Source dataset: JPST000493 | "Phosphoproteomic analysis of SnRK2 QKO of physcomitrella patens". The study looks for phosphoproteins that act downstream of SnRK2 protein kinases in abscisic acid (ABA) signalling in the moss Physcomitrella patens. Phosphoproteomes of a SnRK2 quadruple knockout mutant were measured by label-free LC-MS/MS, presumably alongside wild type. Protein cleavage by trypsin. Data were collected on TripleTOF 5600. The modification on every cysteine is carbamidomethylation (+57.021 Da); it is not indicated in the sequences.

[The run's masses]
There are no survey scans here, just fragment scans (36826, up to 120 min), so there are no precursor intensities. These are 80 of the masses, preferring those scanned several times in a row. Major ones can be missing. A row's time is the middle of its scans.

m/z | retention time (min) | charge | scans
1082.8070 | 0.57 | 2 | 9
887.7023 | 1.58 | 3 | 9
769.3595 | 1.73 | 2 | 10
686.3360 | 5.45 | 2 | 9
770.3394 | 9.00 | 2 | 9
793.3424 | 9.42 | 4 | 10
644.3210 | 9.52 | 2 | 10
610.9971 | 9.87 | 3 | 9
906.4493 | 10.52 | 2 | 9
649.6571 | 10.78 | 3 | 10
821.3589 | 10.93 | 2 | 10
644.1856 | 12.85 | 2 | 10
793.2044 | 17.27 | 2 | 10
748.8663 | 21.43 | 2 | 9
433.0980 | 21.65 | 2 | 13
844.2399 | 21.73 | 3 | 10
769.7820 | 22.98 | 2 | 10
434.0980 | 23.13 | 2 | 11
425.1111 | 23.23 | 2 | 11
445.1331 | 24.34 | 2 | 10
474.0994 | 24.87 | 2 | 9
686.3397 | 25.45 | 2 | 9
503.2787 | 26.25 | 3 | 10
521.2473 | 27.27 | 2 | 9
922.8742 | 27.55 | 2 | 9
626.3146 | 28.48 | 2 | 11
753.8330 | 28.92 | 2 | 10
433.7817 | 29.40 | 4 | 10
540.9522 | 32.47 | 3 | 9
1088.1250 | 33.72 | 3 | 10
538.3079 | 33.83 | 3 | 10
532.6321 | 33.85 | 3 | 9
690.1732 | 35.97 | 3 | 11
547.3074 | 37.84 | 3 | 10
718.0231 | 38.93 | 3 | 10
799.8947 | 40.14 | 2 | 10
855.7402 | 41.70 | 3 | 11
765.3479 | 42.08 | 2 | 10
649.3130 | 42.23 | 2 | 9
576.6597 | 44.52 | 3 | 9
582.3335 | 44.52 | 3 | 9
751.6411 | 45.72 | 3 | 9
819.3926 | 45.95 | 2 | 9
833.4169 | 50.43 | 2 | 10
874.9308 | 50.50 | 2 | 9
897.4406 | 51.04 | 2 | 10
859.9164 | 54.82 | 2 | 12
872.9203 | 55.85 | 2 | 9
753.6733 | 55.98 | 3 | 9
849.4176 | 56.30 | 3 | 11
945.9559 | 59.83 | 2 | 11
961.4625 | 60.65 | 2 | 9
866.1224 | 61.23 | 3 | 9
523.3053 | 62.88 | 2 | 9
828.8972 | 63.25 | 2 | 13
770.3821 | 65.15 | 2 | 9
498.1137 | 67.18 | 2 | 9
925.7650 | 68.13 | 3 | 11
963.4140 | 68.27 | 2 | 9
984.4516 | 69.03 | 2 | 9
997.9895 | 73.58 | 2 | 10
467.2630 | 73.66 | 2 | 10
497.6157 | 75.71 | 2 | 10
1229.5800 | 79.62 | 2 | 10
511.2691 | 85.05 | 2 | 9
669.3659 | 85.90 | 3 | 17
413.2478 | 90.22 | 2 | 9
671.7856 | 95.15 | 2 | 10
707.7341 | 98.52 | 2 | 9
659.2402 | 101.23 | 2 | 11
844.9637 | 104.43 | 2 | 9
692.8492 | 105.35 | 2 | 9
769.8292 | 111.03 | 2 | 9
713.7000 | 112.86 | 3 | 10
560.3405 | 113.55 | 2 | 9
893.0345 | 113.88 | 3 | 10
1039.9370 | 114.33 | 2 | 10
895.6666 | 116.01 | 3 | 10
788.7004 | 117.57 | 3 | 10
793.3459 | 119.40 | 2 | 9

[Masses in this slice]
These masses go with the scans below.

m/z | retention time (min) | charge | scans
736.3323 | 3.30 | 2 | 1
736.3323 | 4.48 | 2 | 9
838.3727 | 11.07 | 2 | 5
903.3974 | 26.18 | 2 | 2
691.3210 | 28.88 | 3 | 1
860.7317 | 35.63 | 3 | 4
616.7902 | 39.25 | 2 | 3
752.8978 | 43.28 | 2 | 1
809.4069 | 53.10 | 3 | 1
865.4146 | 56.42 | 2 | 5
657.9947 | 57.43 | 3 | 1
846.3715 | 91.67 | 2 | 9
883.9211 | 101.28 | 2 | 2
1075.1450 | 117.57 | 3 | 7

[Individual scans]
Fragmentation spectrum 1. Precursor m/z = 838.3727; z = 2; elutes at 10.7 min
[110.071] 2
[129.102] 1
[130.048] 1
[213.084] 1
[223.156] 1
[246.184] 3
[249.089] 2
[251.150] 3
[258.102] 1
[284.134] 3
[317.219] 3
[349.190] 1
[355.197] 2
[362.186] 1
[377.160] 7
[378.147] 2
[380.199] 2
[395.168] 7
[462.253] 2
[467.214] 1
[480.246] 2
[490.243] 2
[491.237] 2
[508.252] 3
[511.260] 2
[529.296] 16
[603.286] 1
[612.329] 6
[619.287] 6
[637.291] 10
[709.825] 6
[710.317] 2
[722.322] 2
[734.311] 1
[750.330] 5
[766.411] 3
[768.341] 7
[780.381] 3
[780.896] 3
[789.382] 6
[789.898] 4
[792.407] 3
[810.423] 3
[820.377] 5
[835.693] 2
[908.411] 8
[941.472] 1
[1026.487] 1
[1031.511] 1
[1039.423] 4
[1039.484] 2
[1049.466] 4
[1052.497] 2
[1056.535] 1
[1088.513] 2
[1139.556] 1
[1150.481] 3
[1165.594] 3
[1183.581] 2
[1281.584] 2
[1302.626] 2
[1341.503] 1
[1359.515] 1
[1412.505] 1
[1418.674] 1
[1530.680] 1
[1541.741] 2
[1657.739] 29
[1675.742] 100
Sequences that fit:
#1 EQHLEMPTT[Phospho]PDAVK (secure, 98%)
Interpreted peaks:
immonium H 110.071
y1-18 129.102
y2 246.184
y3 317.219
b3-18 377.160
b3-17 378.147
b3 395.168
b4-18 490.243
b4 508.252
y5 529.296
y6-98 612.329
b5-18 619.287
b5 637.291
y12^2 709.825
y6 710.317
b6-18 750.330
b6 768.341
precursor-98^2 789.382
y8-98 810.423
y8 908.411
y9-98 941.472
b9-98 1049.466
y10-18 1150.481
y11-98 1183.581
y11 1281.584
b11-18 1341.503
b11 1359.515
precursor 1675.742

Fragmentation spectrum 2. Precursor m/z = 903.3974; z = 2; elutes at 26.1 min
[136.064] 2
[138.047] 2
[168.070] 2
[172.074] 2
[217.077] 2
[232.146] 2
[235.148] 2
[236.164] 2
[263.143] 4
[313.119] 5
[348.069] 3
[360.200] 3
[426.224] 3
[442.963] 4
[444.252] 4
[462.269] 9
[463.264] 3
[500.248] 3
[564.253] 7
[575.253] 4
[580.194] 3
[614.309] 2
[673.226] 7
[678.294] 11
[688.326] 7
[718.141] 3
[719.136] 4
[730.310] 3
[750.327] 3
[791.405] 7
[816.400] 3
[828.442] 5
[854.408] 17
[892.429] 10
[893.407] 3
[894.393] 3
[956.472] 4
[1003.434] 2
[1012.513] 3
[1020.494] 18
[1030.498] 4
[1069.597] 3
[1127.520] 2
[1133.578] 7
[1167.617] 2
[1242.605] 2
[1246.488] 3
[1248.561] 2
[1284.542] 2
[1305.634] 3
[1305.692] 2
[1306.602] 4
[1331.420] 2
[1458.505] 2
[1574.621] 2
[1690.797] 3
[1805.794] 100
Sequences that fit:
#1 VYS[Phospho]AGDIQTLNGM[Oxidation]QGR (secure, 99%)
Interpreted peaks:
a2 235.148
b2 263.143
y3 360.200
y5 564.253
b6-98 575.253
b6 673.226
y6 678.294
b7-98 688.326
b8-98 816.400
precursor-98^2 854.408
y8 892.429
precursor-18^2 894.393
y9 1020.494
y10 1133.578
y12 1305.634
precursor 1805.794

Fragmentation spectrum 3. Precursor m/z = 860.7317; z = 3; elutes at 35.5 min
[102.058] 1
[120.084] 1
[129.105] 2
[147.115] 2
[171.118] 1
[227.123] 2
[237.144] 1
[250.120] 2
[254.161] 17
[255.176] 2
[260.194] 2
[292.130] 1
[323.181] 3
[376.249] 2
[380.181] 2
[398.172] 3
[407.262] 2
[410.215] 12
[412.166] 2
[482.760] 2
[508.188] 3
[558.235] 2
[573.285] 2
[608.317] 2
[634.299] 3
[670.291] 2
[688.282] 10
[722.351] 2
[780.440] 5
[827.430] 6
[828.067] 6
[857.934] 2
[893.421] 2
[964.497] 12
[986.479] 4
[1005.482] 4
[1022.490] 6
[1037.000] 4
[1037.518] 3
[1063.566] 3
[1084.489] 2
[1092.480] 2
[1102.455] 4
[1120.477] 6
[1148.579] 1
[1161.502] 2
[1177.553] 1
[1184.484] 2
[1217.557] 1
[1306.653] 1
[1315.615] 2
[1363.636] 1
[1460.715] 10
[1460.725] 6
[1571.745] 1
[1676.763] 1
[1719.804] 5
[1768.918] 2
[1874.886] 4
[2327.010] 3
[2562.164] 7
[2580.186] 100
Sequences that fit:
#1 RPSS[Phospho]PTPTSEPGNEVHEYQFLK (favoured, 80%)
#2 RPS[Phospho]SPTPTSEPGNEVHEYQFLK (outside chance, 15%)
Interpreted peaks under the best match:
immonium F 120.084
y1 147.115
b2 254.161
y2 260.194
internal YQ 292.130
b3-18 323.181
y3 407.262
b4-98 410.215
b4 508.188
b6-98 608.317
internal PGNEVH 634.299
b6-18 688.282
y12-17^2 722.351
y6 827.430
precursor-98^3 828.067
y7 964.497
b10-98 1022.490
y18^2 1037.000
y8 1063.566
b10-18 1102.455
b10 1120.477
b21^2 1217.557
y10 1306.653
y12 1460.715
y13-18 1571.745
y14 1676.763
y16 1874.886
y20 2327.010
precursor 2580.186

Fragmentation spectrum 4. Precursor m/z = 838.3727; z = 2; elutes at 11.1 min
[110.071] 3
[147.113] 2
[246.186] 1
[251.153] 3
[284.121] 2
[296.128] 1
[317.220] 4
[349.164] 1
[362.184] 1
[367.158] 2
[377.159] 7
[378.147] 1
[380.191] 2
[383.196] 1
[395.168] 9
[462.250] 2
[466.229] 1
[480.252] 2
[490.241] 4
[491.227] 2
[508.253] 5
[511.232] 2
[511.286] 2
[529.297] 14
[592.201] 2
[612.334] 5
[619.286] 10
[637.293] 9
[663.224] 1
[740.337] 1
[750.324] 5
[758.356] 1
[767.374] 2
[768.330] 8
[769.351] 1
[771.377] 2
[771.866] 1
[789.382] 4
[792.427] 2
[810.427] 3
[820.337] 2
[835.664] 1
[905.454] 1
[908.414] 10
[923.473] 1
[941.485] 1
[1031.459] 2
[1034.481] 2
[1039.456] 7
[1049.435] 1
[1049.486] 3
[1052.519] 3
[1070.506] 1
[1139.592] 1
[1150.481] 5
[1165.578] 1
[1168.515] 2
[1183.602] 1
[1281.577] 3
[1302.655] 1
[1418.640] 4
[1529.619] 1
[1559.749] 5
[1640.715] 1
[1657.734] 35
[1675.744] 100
Same precursor as scan 1 and at about the same time. The peaks in common include scan 1's b4, b5, b6, y2, y3, y5, y8 and y11.
Sequences that fit:
#1 EQHLEMPTT[Phospho]PDAVK (probable, 95%)
Interpreted peaks:
immonium H 110.071
y1 147.113
y2 246.186
internal HL 251.153
y3 317.220
internal HLE-18 362.184
b3-18 377.159
b3-17 378.147
internal HLE 380.191
internal PDAV 383.196
b3 395.168
b4-18 490.241
b4-17 491.227
b4 508.253
y9-18^2 511.232
y5-18 511.286
y5 529.297
internal PTT[Phospho]PD 592.201
y6-98 612.334
b5-18 619.286
b5 637.293
a6 740.337
b6-18 750.324
b6 768.330
precursor-98^2 789.382
y8-98 810.427
y8 908.414
y9-98 941.485
y9 1039.456
b9-98 1049.486
y10-98 1070.506
y10-18 1150.481
y10 1168.515
y11-98 1183.602
y11 1281.577
y12 1418.640
b13 1529.619
precursor 1675.744

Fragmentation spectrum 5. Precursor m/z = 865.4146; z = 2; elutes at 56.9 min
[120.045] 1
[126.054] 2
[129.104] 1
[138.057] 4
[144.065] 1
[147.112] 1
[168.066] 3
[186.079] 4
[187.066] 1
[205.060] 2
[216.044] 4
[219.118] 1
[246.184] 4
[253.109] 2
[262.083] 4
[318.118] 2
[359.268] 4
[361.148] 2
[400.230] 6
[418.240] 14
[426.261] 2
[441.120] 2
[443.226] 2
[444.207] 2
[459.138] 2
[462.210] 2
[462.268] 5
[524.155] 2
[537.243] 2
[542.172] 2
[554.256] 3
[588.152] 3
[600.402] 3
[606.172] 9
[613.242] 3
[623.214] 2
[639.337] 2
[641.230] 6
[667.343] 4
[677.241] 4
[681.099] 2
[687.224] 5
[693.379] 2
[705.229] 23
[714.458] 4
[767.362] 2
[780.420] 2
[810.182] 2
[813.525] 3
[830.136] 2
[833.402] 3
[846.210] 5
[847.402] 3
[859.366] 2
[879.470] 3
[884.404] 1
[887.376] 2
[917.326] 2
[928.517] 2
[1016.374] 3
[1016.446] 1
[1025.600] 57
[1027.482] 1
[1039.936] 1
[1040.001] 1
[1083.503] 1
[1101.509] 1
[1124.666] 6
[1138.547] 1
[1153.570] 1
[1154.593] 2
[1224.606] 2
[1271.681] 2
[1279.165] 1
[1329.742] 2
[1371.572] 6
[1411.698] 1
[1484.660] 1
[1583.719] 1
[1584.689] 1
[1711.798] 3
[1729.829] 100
Sequences that fit:
#1 Y[Phospho]TGGM[Oxidation]VPDVNQIIVK (uncertain, 50%)
#2 Y[Phospho]TGGM[Oxidation]VPDVNQLIVK (uncertain, 50%)
Interpreted peaks under the best match:
y1-18 129.104
y1 147.112
a1 216.044
y2 246.184
y3 359.268
b4-18 441.120
internal PDVNQ 554.256
b5-18 588.152
y5 600.402
b5 606.172
internal PDVNQI 667.343
a6 677.241
b6-18 687.224
y13^2 693.379
b6 705.229
y6 714.458
y7 813.525
b8 917.326
b9 1016.374
y9 1025.600
y10 1124.666
y11 1271.681
b12 1371.572
b13 1484.660
b14 1583.719
precursor 1729.829

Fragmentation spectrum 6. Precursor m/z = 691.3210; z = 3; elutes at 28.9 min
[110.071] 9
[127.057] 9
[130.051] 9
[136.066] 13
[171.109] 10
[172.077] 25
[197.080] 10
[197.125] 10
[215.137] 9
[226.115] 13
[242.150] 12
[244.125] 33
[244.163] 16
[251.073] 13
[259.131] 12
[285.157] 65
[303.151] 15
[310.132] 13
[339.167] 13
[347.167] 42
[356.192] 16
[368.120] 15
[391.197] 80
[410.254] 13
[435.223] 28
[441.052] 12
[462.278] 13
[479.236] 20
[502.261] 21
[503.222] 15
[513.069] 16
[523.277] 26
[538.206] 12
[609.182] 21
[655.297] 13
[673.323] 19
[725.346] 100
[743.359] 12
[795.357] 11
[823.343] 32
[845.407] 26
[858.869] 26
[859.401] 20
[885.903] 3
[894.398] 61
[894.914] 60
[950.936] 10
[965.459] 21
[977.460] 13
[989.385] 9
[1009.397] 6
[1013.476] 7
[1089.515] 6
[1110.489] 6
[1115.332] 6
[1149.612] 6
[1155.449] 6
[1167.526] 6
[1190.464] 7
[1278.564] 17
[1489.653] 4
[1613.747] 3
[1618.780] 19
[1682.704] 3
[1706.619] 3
Sequences that fit:
#1 NGIAVQLSVDHDPGS[Phospho]PTER (secure, 98%)
Interpreted peaks:
immonium H 110.071
internal GIA 242.150
b3 285.157
b4-17 339.167
b4 356.192
internal DHD 368.120
y4 502.261
y9^2 538.206
y7-98 725.346
y7 823.343
y16-98^2 845.407
y15^2 858.869
y16-17^2 885.903
y16^2 894.398
y17^2 950.936
y9-98 977.460
y10 1190.464
y12-98 1278.564
y13 1489.653
y15-98 1618.780

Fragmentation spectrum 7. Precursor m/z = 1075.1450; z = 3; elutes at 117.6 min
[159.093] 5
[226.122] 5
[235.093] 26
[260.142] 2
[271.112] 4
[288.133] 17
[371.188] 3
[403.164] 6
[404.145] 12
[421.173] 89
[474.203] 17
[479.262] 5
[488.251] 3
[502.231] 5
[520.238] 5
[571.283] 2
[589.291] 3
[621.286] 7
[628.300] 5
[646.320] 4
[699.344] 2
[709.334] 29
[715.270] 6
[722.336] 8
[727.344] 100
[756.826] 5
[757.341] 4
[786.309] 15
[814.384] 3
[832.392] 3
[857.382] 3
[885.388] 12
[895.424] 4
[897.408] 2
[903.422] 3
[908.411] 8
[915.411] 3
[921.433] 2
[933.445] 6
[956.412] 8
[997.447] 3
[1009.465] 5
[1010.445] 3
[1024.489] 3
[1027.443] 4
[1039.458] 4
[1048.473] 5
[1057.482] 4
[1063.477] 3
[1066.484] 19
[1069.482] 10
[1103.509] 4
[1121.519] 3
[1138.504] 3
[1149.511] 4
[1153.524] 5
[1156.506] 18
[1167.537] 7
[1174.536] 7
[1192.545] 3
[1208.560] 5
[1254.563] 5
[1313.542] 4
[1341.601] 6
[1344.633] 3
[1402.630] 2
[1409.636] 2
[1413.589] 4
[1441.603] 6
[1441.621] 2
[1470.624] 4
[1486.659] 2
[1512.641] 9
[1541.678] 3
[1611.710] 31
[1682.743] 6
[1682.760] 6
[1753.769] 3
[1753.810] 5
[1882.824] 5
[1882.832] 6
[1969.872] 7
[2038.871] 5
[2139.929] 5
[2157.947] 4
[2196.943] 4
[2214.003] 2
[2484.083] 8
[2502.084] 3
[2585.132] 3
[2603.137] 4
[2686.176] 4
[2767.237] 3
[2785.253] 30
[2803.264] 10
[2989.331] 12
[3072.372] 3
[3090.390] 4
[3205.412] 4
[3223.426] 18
Sequences that fit:
#1 M[Oxidation]TPQPGVPAEECGAAVAAESSTGTWTTVWTD (secure, 98%)
Interpreted peaks:
immonium W 159.093
y2 235.093
internal TW-28 260.142
internal TW 288.133
y3-18 403.164
y3 421.173
b4 474.203
internal PQPGV 479.262
internal WTTV 488.251
y4-18 502.231
y4 520.238
y5 621.286
a7 699.344
b7-18 709.334
y6 722.336
b7 727.344
b9 895.424
y7 908.411
y8 1009.465
b10 1024.489
y9-18 1048.473
y9 1066.484
precursor-17^3 1069.482
y10-18 1149.511
b11 1153.524
y10 1167.537
y11 1254.563
b12 1313.542
y12 1341.601
b14 1441.603
y13 1470.624
b15 1512.641
y14 1541.678
b16 1611.710
b17 1682.743
b18 1753.769
b19 1882.832
b20 1969.872
b21-18 2038.871
b22-18 2139.929
b22 2157.947
b23-18 2196.943
b25-18 2484.083
b25 2502.084
b26-18 2585.132
b26 2603.137
b27-18 2686.176
b28-18 2785.253
b28 2803.264
b29 2989.331
b30-18 3072.372
b30 3090.390
precursor 3223.426

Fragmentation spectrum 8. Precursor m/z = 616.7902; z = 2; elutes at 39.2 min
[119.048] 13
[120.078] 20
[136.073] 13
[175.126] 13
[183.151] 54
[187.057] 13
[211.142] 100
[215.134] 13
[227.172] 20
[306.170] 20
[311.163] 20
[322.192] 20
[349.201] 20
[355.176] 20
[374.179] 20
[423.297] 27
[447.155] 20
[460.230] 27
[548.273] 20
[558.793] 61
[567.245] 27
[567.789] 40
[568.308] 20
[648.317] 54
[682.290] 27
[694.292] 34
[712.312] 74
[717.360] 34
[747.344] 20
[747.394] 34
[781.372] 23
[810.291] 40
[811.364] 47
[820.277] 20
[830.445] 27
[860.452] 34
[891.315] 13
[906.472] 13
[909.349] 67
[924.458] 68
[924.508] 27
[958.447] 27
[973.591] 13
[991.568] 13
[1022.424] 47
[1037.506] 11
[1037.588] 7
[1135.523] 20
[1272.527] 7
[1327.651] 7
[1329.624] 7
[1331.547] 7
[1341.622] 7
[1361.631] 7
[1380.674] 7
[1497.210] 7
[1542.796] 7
Sequences that fit:
#1 PLLVSM[Oxidation]SS[Phospho]FR (uncertain, 60%)
#2 PLLVSM[Oxidation]S[Phospho]SFR (outside chance, 35%)
Interpreted peaks under the best match:
immonium F 120.078
a2 183.151
b2 211.142
y2 322.192
b4 423.297
y6-98 712.312
y6 810.291
y7-98 811.364
y7 909.349
y8-98 924.458
y8-64 958.447
y8 1022.424
y9 1135.523

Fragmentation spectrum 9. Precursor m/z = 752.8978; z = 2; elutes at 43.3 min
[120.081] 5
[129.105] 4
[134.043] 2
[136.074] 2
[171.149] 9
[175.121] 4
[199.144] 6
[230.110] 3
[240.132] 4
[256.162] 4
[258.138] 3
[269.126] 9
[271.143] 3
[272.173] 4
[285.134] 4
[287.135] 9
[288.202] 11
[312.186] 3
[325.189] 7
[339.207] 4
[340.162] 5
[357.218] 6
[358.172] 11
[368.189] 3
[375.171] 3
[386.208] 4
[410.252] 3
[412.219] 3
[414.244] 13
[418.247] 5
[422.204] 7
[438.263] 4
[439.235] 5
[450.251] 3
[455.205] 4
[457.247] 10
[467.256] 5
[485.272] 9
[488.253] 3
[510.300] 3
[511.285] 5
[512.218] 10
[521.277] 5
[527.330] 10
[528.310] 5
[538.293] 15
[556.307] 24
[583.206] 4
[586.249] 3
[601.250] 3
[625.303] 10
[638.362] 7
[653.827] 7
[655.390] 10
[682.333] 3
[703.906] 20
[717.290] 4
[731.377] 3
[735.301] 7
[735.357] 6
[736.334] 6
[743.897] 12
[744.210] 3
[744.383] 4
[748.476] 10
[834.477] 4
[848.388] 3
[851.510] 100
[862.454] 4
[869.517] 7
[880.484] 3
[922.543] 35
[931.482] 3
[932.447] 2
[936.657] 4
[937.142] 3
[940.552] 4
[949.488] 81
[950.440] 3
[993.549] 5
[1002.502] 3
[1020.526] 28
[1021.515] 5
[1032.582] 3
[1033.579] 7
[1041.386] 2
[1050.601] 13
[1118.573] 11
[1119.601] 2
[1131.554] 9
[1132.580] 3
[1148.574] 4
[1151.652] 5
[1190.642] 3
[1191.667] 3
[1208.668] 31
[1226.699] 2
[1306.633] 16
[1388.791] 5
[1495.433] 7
Sequences that fit:
#1 VVGTQAPVQLGS[Phospho]LR (secure, 99%)
Interpreted peaks:
a2 171.149
y1 175.121
b2 199.144
b3 256.162
internal GTQ-18 269.126
internal GTQ 287.135
y2 288.202
internal PVQ 325.189
b4-18 339.207
b4 357.218
internal GTQA 358.172
y4-98 414.244
y3 455.205
b5-18 467.256
b5 485.272
y4 512.218
y5-98 527.330
a6 528.310
b6-18 538.293
b6 556.307
y5 625.303
y12^2 653.827
y6-98 655.390
precursor-98^2 703.906
y6-18 735.357
y6-17 736.334
precursor-18^2 743.897
precursor-17^2 744.383
y8-98 851.510
b9 880.484
y9-98 922.543
y8-18 931.482
y8-17 932.447
y8 949.488
y9-18 1002.502
y9 1020.526
b11-18 1032.582
b11-17 1033.579
b11 1050.601
b12-98 1119.601
y10-17 1131.554
y10 1148.574
y11-98 1151.652
y12-98 1208.668
y12 1306.633

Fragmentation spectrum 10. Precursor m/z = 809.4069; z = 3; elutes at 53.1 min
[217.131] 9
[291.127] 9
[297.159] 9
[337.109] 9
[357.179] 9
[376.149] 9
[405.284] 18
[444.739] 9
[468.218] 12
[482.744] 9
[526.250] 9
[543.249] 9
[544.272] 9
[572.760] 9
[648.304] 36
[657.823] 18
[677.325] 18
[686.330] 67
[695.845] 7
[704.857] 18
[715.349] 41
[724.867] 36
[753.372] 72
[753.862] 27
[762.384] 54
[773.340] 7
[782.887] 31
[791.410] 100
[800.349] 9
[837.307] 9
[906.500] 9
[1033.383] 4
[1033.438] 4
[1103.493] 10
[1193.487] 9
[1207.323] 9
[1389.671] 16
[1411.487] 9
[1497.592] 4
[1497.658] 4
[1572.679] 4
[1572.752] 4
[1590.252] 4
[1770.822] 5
Sequences that fit: none found

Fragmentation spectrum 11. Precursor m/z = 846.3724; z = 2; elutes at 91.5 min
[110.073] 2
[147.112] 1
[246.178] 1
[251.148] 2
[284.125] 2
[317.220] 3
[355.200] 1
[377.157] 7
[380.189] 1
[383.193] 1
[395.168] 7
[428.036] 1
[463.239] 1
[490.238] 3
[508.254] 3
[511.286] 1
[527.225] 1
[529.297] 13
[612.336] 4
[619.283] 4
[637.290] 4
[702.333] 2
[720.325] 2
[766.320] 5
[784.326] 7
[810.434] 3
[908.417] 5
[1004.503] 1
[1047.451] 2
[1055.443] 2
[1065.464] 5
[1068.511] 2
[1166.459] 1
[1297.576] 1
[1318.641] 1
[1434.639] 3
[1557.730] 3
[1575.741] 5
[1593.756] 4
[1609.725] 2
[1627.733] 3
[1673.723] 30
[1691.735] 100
Compared with scan 1, the neutral mass is about 16.00 Da heavier. Shared peaks include that scan's b3, b4, b5, y2, y3, y5 and y8. Moved by the same mass: that scan's b6 to 784.326, y11 to 1297.576.
Sequences that fit:
#1 EQHLEM[Oxidation]PTT[Phospho]PDAVK (probable, 95%)
#2 EQHLEM[Oxidation]PT[Phospho]TPDAVK (outside chance, 5%)
Interpreted peaks under the best match:
immonium H 110.073
y1 147.112
y2 246.178
internal PDA 284.125
y3 317.220
b3-18 377.157
internal PDAV 383.193
b3 395.168
b4-18 490.238
b4 508.254
y5-18 511.286
internal HLEM[Oxidation] 527.225
y5 529.297
y6-98 612.336
b5-18 619.283
b5 637.290
b6-18 766.320
b6 784.326
y8-98 810.434
y8 908.417
y9 1055.443
b9-98 1065.464
y10-18 1166.459
y11 1297.576
y12 1434.639
precursor 1691.735

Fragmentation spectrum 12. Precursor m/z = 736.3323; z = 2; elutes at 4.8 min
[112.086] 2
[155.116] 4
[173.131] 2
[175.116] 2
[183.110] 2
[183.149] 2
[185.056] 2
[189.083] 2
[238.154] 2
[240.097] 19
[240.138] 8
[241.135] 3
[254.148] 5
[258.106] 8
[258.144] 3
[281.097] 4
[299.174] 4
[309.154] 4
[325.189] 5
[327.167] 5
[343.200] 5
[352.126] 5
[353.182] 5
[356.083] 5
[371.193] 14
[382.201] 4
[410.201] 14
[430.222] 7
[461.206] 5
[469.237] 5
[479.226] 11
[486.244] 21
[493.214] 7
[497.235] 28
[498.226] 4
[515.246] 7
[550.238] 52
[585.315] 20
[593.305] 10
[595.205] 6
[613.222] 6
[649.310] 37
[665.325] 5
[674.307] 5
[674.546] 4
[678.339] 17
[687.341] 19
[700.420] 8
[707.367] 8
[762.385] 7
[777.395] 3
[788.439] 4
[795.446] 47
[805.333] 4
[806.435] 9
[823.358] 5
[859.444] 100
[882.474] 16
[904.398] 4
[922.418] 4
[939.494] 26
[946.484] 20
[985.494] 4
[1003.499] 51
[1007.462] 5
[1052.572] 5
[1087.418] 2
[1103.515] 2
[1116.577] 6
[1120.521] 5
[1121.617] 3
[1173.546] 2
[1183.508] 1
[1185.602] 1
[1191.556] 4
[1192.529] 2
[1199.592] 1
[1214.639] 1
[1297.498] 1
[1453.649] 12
Sequences that fit:
#1 STS[Phospho]LGSPIVGGM[Oxidation]NR (probable, 90%)
#2 S[Phospho]TSLGSPIVGGM[Oxidation]NR (outside chance, 5%)
Interpreted peaks under the best match:
immonium R-17 112.086
y1 175.116
b3-98 258.106
internal LGS 258.144
b3 356.083
b4-98 371.193
y8^2 430.222
y5-64 486.244
y4 493.214
b6-98 515.246
y5 550.238
y12-98^2 593.305
b6-18 595.205
b6 613.222
y6 649.310
precursor-98^2 687.341
y7 762.385
y8-64 795.446
b8 823.358
y8 859.444
y9-64 882.474
b9 922.418
y10-64 939.494
y9 946.484
y10-18 985.494
y10 1003.499
y11 1116.577
b12 1183.508
y12-98 1185.602
b13-98 1199.592

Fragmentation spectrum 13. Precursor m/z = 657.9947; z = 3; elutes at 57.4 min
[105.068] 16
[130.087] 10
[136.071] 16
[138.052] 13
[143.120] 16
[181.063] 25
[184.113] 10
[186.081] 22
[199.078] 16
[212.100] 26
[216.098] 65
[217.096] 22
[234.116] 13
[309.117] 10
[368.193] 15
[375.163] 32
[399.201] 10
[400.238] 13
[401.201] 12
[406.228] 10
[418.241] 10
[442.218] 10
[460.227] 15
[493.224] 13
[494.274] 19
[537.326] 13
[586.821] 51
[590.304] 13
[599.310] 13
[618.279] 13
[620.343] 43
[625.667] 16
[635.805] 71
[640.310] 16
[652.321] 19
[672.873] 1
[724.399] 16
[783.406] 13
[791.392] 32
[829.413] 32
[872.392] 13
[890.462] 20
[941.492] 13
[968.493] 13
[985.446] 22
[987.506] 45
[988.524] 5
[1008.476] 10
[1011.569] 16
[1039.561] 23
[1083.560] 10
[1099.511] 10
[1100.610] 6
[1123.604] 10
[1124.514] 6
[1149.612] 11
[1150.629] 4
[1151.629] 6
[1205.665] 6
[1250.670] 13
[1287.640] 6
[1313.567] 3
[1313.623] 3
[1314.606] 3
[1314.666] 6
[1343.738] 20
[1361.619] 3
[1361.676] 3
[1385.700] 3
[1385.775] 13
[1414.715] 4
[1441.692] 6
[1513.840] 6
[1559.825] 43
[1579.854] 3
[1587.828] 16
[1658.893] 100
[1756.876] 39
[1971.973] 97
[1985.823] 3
Sequences that fit:
#1 SQVS[Phospho]FSRLPVGNPNYVK (probable, 90%)
#2 SQVSFS[Phospho]RLPVGNPNYVK (outside chance, 5%)
Interpreted peaks under the best match:
y1-17 130.087
b2 216.098
internal PVGN 368.193
internal PNY 375.163
b8^2 493.224
y9^2 494.274
b6-98 618.279
y5 620.343
precursor-17^3 652.321
y7 791.392
y14^2 829.413
y8 890.462
b8 985.446
y9 987.506
y10 1100.610
y12 1343.738
y14-98 1559.825
y15-98 1658.893
y15 1756.876
precursor 1971.973

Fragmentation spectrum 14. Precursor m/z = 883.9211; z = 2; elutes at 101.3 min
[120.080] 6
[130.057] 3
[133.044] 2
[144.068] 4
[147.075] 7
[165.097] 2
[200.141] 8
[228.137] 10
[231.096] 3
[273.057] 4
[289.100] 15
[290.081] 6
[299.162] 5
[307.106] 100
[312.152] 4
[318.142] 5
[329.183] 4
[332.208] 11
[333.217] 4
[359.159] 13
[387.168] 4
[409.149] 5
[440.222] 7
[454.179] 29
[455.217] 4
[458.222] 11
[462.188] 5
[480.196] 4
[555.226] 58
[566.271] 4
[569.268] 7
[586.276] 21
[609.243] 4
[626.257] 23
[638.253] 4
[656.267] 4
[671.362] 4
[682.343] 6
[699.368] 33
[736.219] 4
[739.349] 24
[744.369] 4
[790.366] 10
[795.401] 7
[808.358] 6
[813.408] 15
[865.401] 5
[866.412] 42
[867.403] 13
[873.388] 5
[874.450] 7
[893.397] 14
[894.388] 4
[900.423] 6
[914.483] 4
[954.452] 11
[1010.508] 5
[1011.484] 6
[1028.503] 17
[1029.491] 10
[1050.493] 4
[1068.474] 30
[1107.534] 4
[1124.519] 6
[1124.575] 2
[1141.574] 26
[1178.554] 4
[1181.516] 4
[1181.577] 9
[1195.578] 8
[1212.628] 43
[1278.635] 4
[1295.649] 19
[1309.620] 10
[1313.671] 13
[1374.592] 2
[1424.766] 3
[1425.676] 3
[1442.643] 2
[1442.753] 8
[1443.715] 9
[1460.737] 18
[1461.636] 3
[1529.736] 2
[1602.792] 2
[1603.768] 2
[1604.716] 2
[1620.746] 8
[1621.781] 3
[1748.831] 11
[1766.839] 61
Sequences that fit:
#1 NITEQINSQLATFCQ (secure, 99%)
Interpreted peaks:
immonium F 120.080
immonium C(cam) 133.044
y1 147.075
a2 200.141
b2 228.137
internal TE 231.096
y2-17 290.081
y2 307.106
b3-17 312.152
b3 329.183
internal TEQ 359.159
b4-18 440.222
y3 454.179
b4 458.222
y4 555.226
b5-17 569.268
b5 586.276
y5-17 609.243
y5 626.257
b6-17 682.343
b6 699.368
y6 739.349
b7-18 795.401
b7 813.408
y7 867.403
y8 954.452
b9-18 1010.508
b9-17 1011.484
b9 1028.503
y9 1068.474
b10-17 1124.575
b10 1141.574
y10 1181.577
b11-17 1195.578
b11 1212.628
b12-18 1295.649
y11 1309.620
b12 1313.671
b13-18 1442.753
b13-17 1443.715
b13 1460.737
b14-17 1603.768
b14 1620.746
precursor 1766.839

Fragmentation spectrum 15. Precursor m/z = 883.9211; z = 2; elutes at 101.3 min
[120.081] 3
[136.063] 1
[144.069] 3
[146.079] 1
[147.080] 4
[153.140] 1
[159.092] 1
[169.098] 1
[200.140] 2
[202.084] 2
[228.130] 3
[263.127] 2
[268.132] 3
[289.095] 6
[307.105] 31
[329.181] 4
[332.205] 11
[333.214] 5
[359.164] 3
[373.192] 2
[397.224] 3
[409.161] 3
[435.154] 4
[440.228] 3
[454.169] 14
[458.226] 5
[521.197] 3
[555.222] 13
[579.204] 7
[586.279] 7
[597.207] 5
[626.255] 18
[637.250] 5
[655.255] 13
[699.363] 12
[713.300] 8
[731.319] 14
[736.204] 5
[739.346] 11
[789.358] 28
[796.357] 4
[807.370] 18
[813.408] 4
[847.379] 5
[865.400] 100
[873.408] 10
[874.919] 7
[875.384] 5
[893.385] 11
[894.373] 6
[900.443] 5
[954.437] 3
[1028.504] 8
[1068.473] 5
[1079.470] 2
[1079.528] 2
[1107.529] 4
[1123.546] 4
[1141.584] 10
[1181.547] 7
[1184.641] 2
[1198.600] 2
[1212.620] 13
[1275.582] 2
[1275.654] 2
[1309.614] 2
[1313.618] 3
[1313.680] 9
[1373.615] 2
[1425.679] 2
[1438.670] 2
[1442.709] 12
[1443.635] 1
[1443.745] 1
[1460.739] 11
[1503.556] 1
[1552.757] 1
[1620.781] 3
The same precursor as scan 14 and at about the same time. The peaks in common include that scan's y2, y3, y4, y5, y6, y8, y9 and y11.
Sequences that fit:
#1 NITEQINSQLATFCQ (secure, 99%)
Interpreted peaks:
immonium F 120.081
a2 200.140
b2 228.130
y2-18 289.095
y2 307.105
b3 329.181
y3 454.169
b4 458.226
y4 555.222
b5 586.279
y5 626.255
b6 699.363
y6 739.346
b7 813.408
precursor-18^2 874.919
b8 900.443
y8 954.437
b9 1028.504
y9 1068.473
b10 1141.584
y10 1181.547
b11 1212.620
y11 1309.614
b12 1313.680
y12 1438.670
b13-18 1442.709
b13 1460.739
b14 1620.781

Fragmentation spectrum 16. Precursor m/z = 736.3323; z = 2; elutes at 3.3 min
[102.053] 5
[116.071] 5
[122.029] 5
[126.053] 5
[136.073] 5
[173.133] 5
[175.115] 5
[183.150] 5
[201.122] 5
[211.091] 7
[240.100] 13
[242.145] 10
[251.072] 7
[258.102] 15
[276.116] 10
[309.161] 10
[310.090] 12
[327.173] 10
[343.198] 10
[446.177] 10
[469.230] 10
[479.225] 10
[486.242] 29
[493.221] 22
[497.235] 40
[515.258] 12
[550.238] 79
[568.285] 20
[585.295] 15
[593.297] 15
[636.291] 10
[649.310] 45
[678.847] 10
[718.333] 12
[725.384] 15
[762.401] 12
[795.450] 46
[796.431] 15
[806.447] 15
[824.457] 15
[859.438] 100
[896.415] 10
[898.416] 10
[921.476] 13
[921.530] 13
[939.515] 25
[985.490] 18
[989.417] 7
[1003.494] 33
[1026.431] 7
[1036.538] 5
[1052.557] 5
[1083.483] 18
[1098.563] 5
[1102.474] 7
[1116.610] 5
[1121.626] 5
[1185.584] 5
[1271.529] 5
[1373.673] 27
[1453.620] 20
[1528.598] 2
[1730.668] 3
The same precursor as scan 12, but 2 min earlier. A modification may sit on another residue here, which would move the fragments between the two sites. The peaks in common include that scan's y4, y5, y6, y7 and y8.
Sequences that fit:
#1 STSLGS[Phospho]PIVGGM[Oxidation]NR (probable, 95%)
Interpreted peaks:
b3 276.116
y5-64 486.242
y4 493.221
y5 550.238
y12-98^2 593.297
y6 649.310
b8-98 725.384
y7 762.401
y8-64 795.450
b9-98 824.457
y8 859.438
y10-98 985.490
y9 1026.431
y10 1083.483
y11-98 1098.563
y12-98 1185.584

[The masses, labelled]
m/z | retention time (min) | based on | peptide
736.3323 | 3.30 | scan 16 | STSLGS[Phospho]PIVGGM[Oxidation]NR
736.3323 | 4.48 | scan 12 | STS[Phospho]LGSPIVGGM[Oxidation]NR (site uncertain)
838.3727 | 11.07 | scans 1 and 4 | EQHLEMPTT[Phospho]PDAVK
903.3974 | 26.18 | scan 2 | VYS[Phospho]AGDIQTLNGM[Oxidation]QGR
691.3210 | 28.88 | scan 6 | NGIAVQLSVDHDPGS[Phospho]PTER
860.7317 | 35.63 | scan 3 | RPSS[Phospho]PTPTSEPGNEVHEYQFLK (site uncertain)
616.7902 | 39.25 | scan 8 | PLLVSM[Oxidation]SS[Phospho]FR (site uncertain)
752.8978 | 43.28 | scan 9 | VVGTQAPVQLGS[Phospho]LR
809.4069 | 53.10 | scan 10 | unknown
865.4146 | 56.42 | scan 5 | Y[Phospho]TGGM[Oxidation]VPDVNQIIVK (I or L uncertain)
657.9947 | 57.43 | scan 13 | SQVS[Phospho]FSRLPVGNPNYVK (site uncertain)
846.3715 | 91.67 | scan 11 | EQHLEM[Oxidation]PTT[Phospho]PDAVK (site uncertain)
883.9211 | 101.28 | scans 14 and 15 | NITEQINSQLATFCQ
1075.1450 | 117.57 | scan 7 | M[Oxidation]TPQPGVPAEECGAAVAAESSTGTWTTVWTD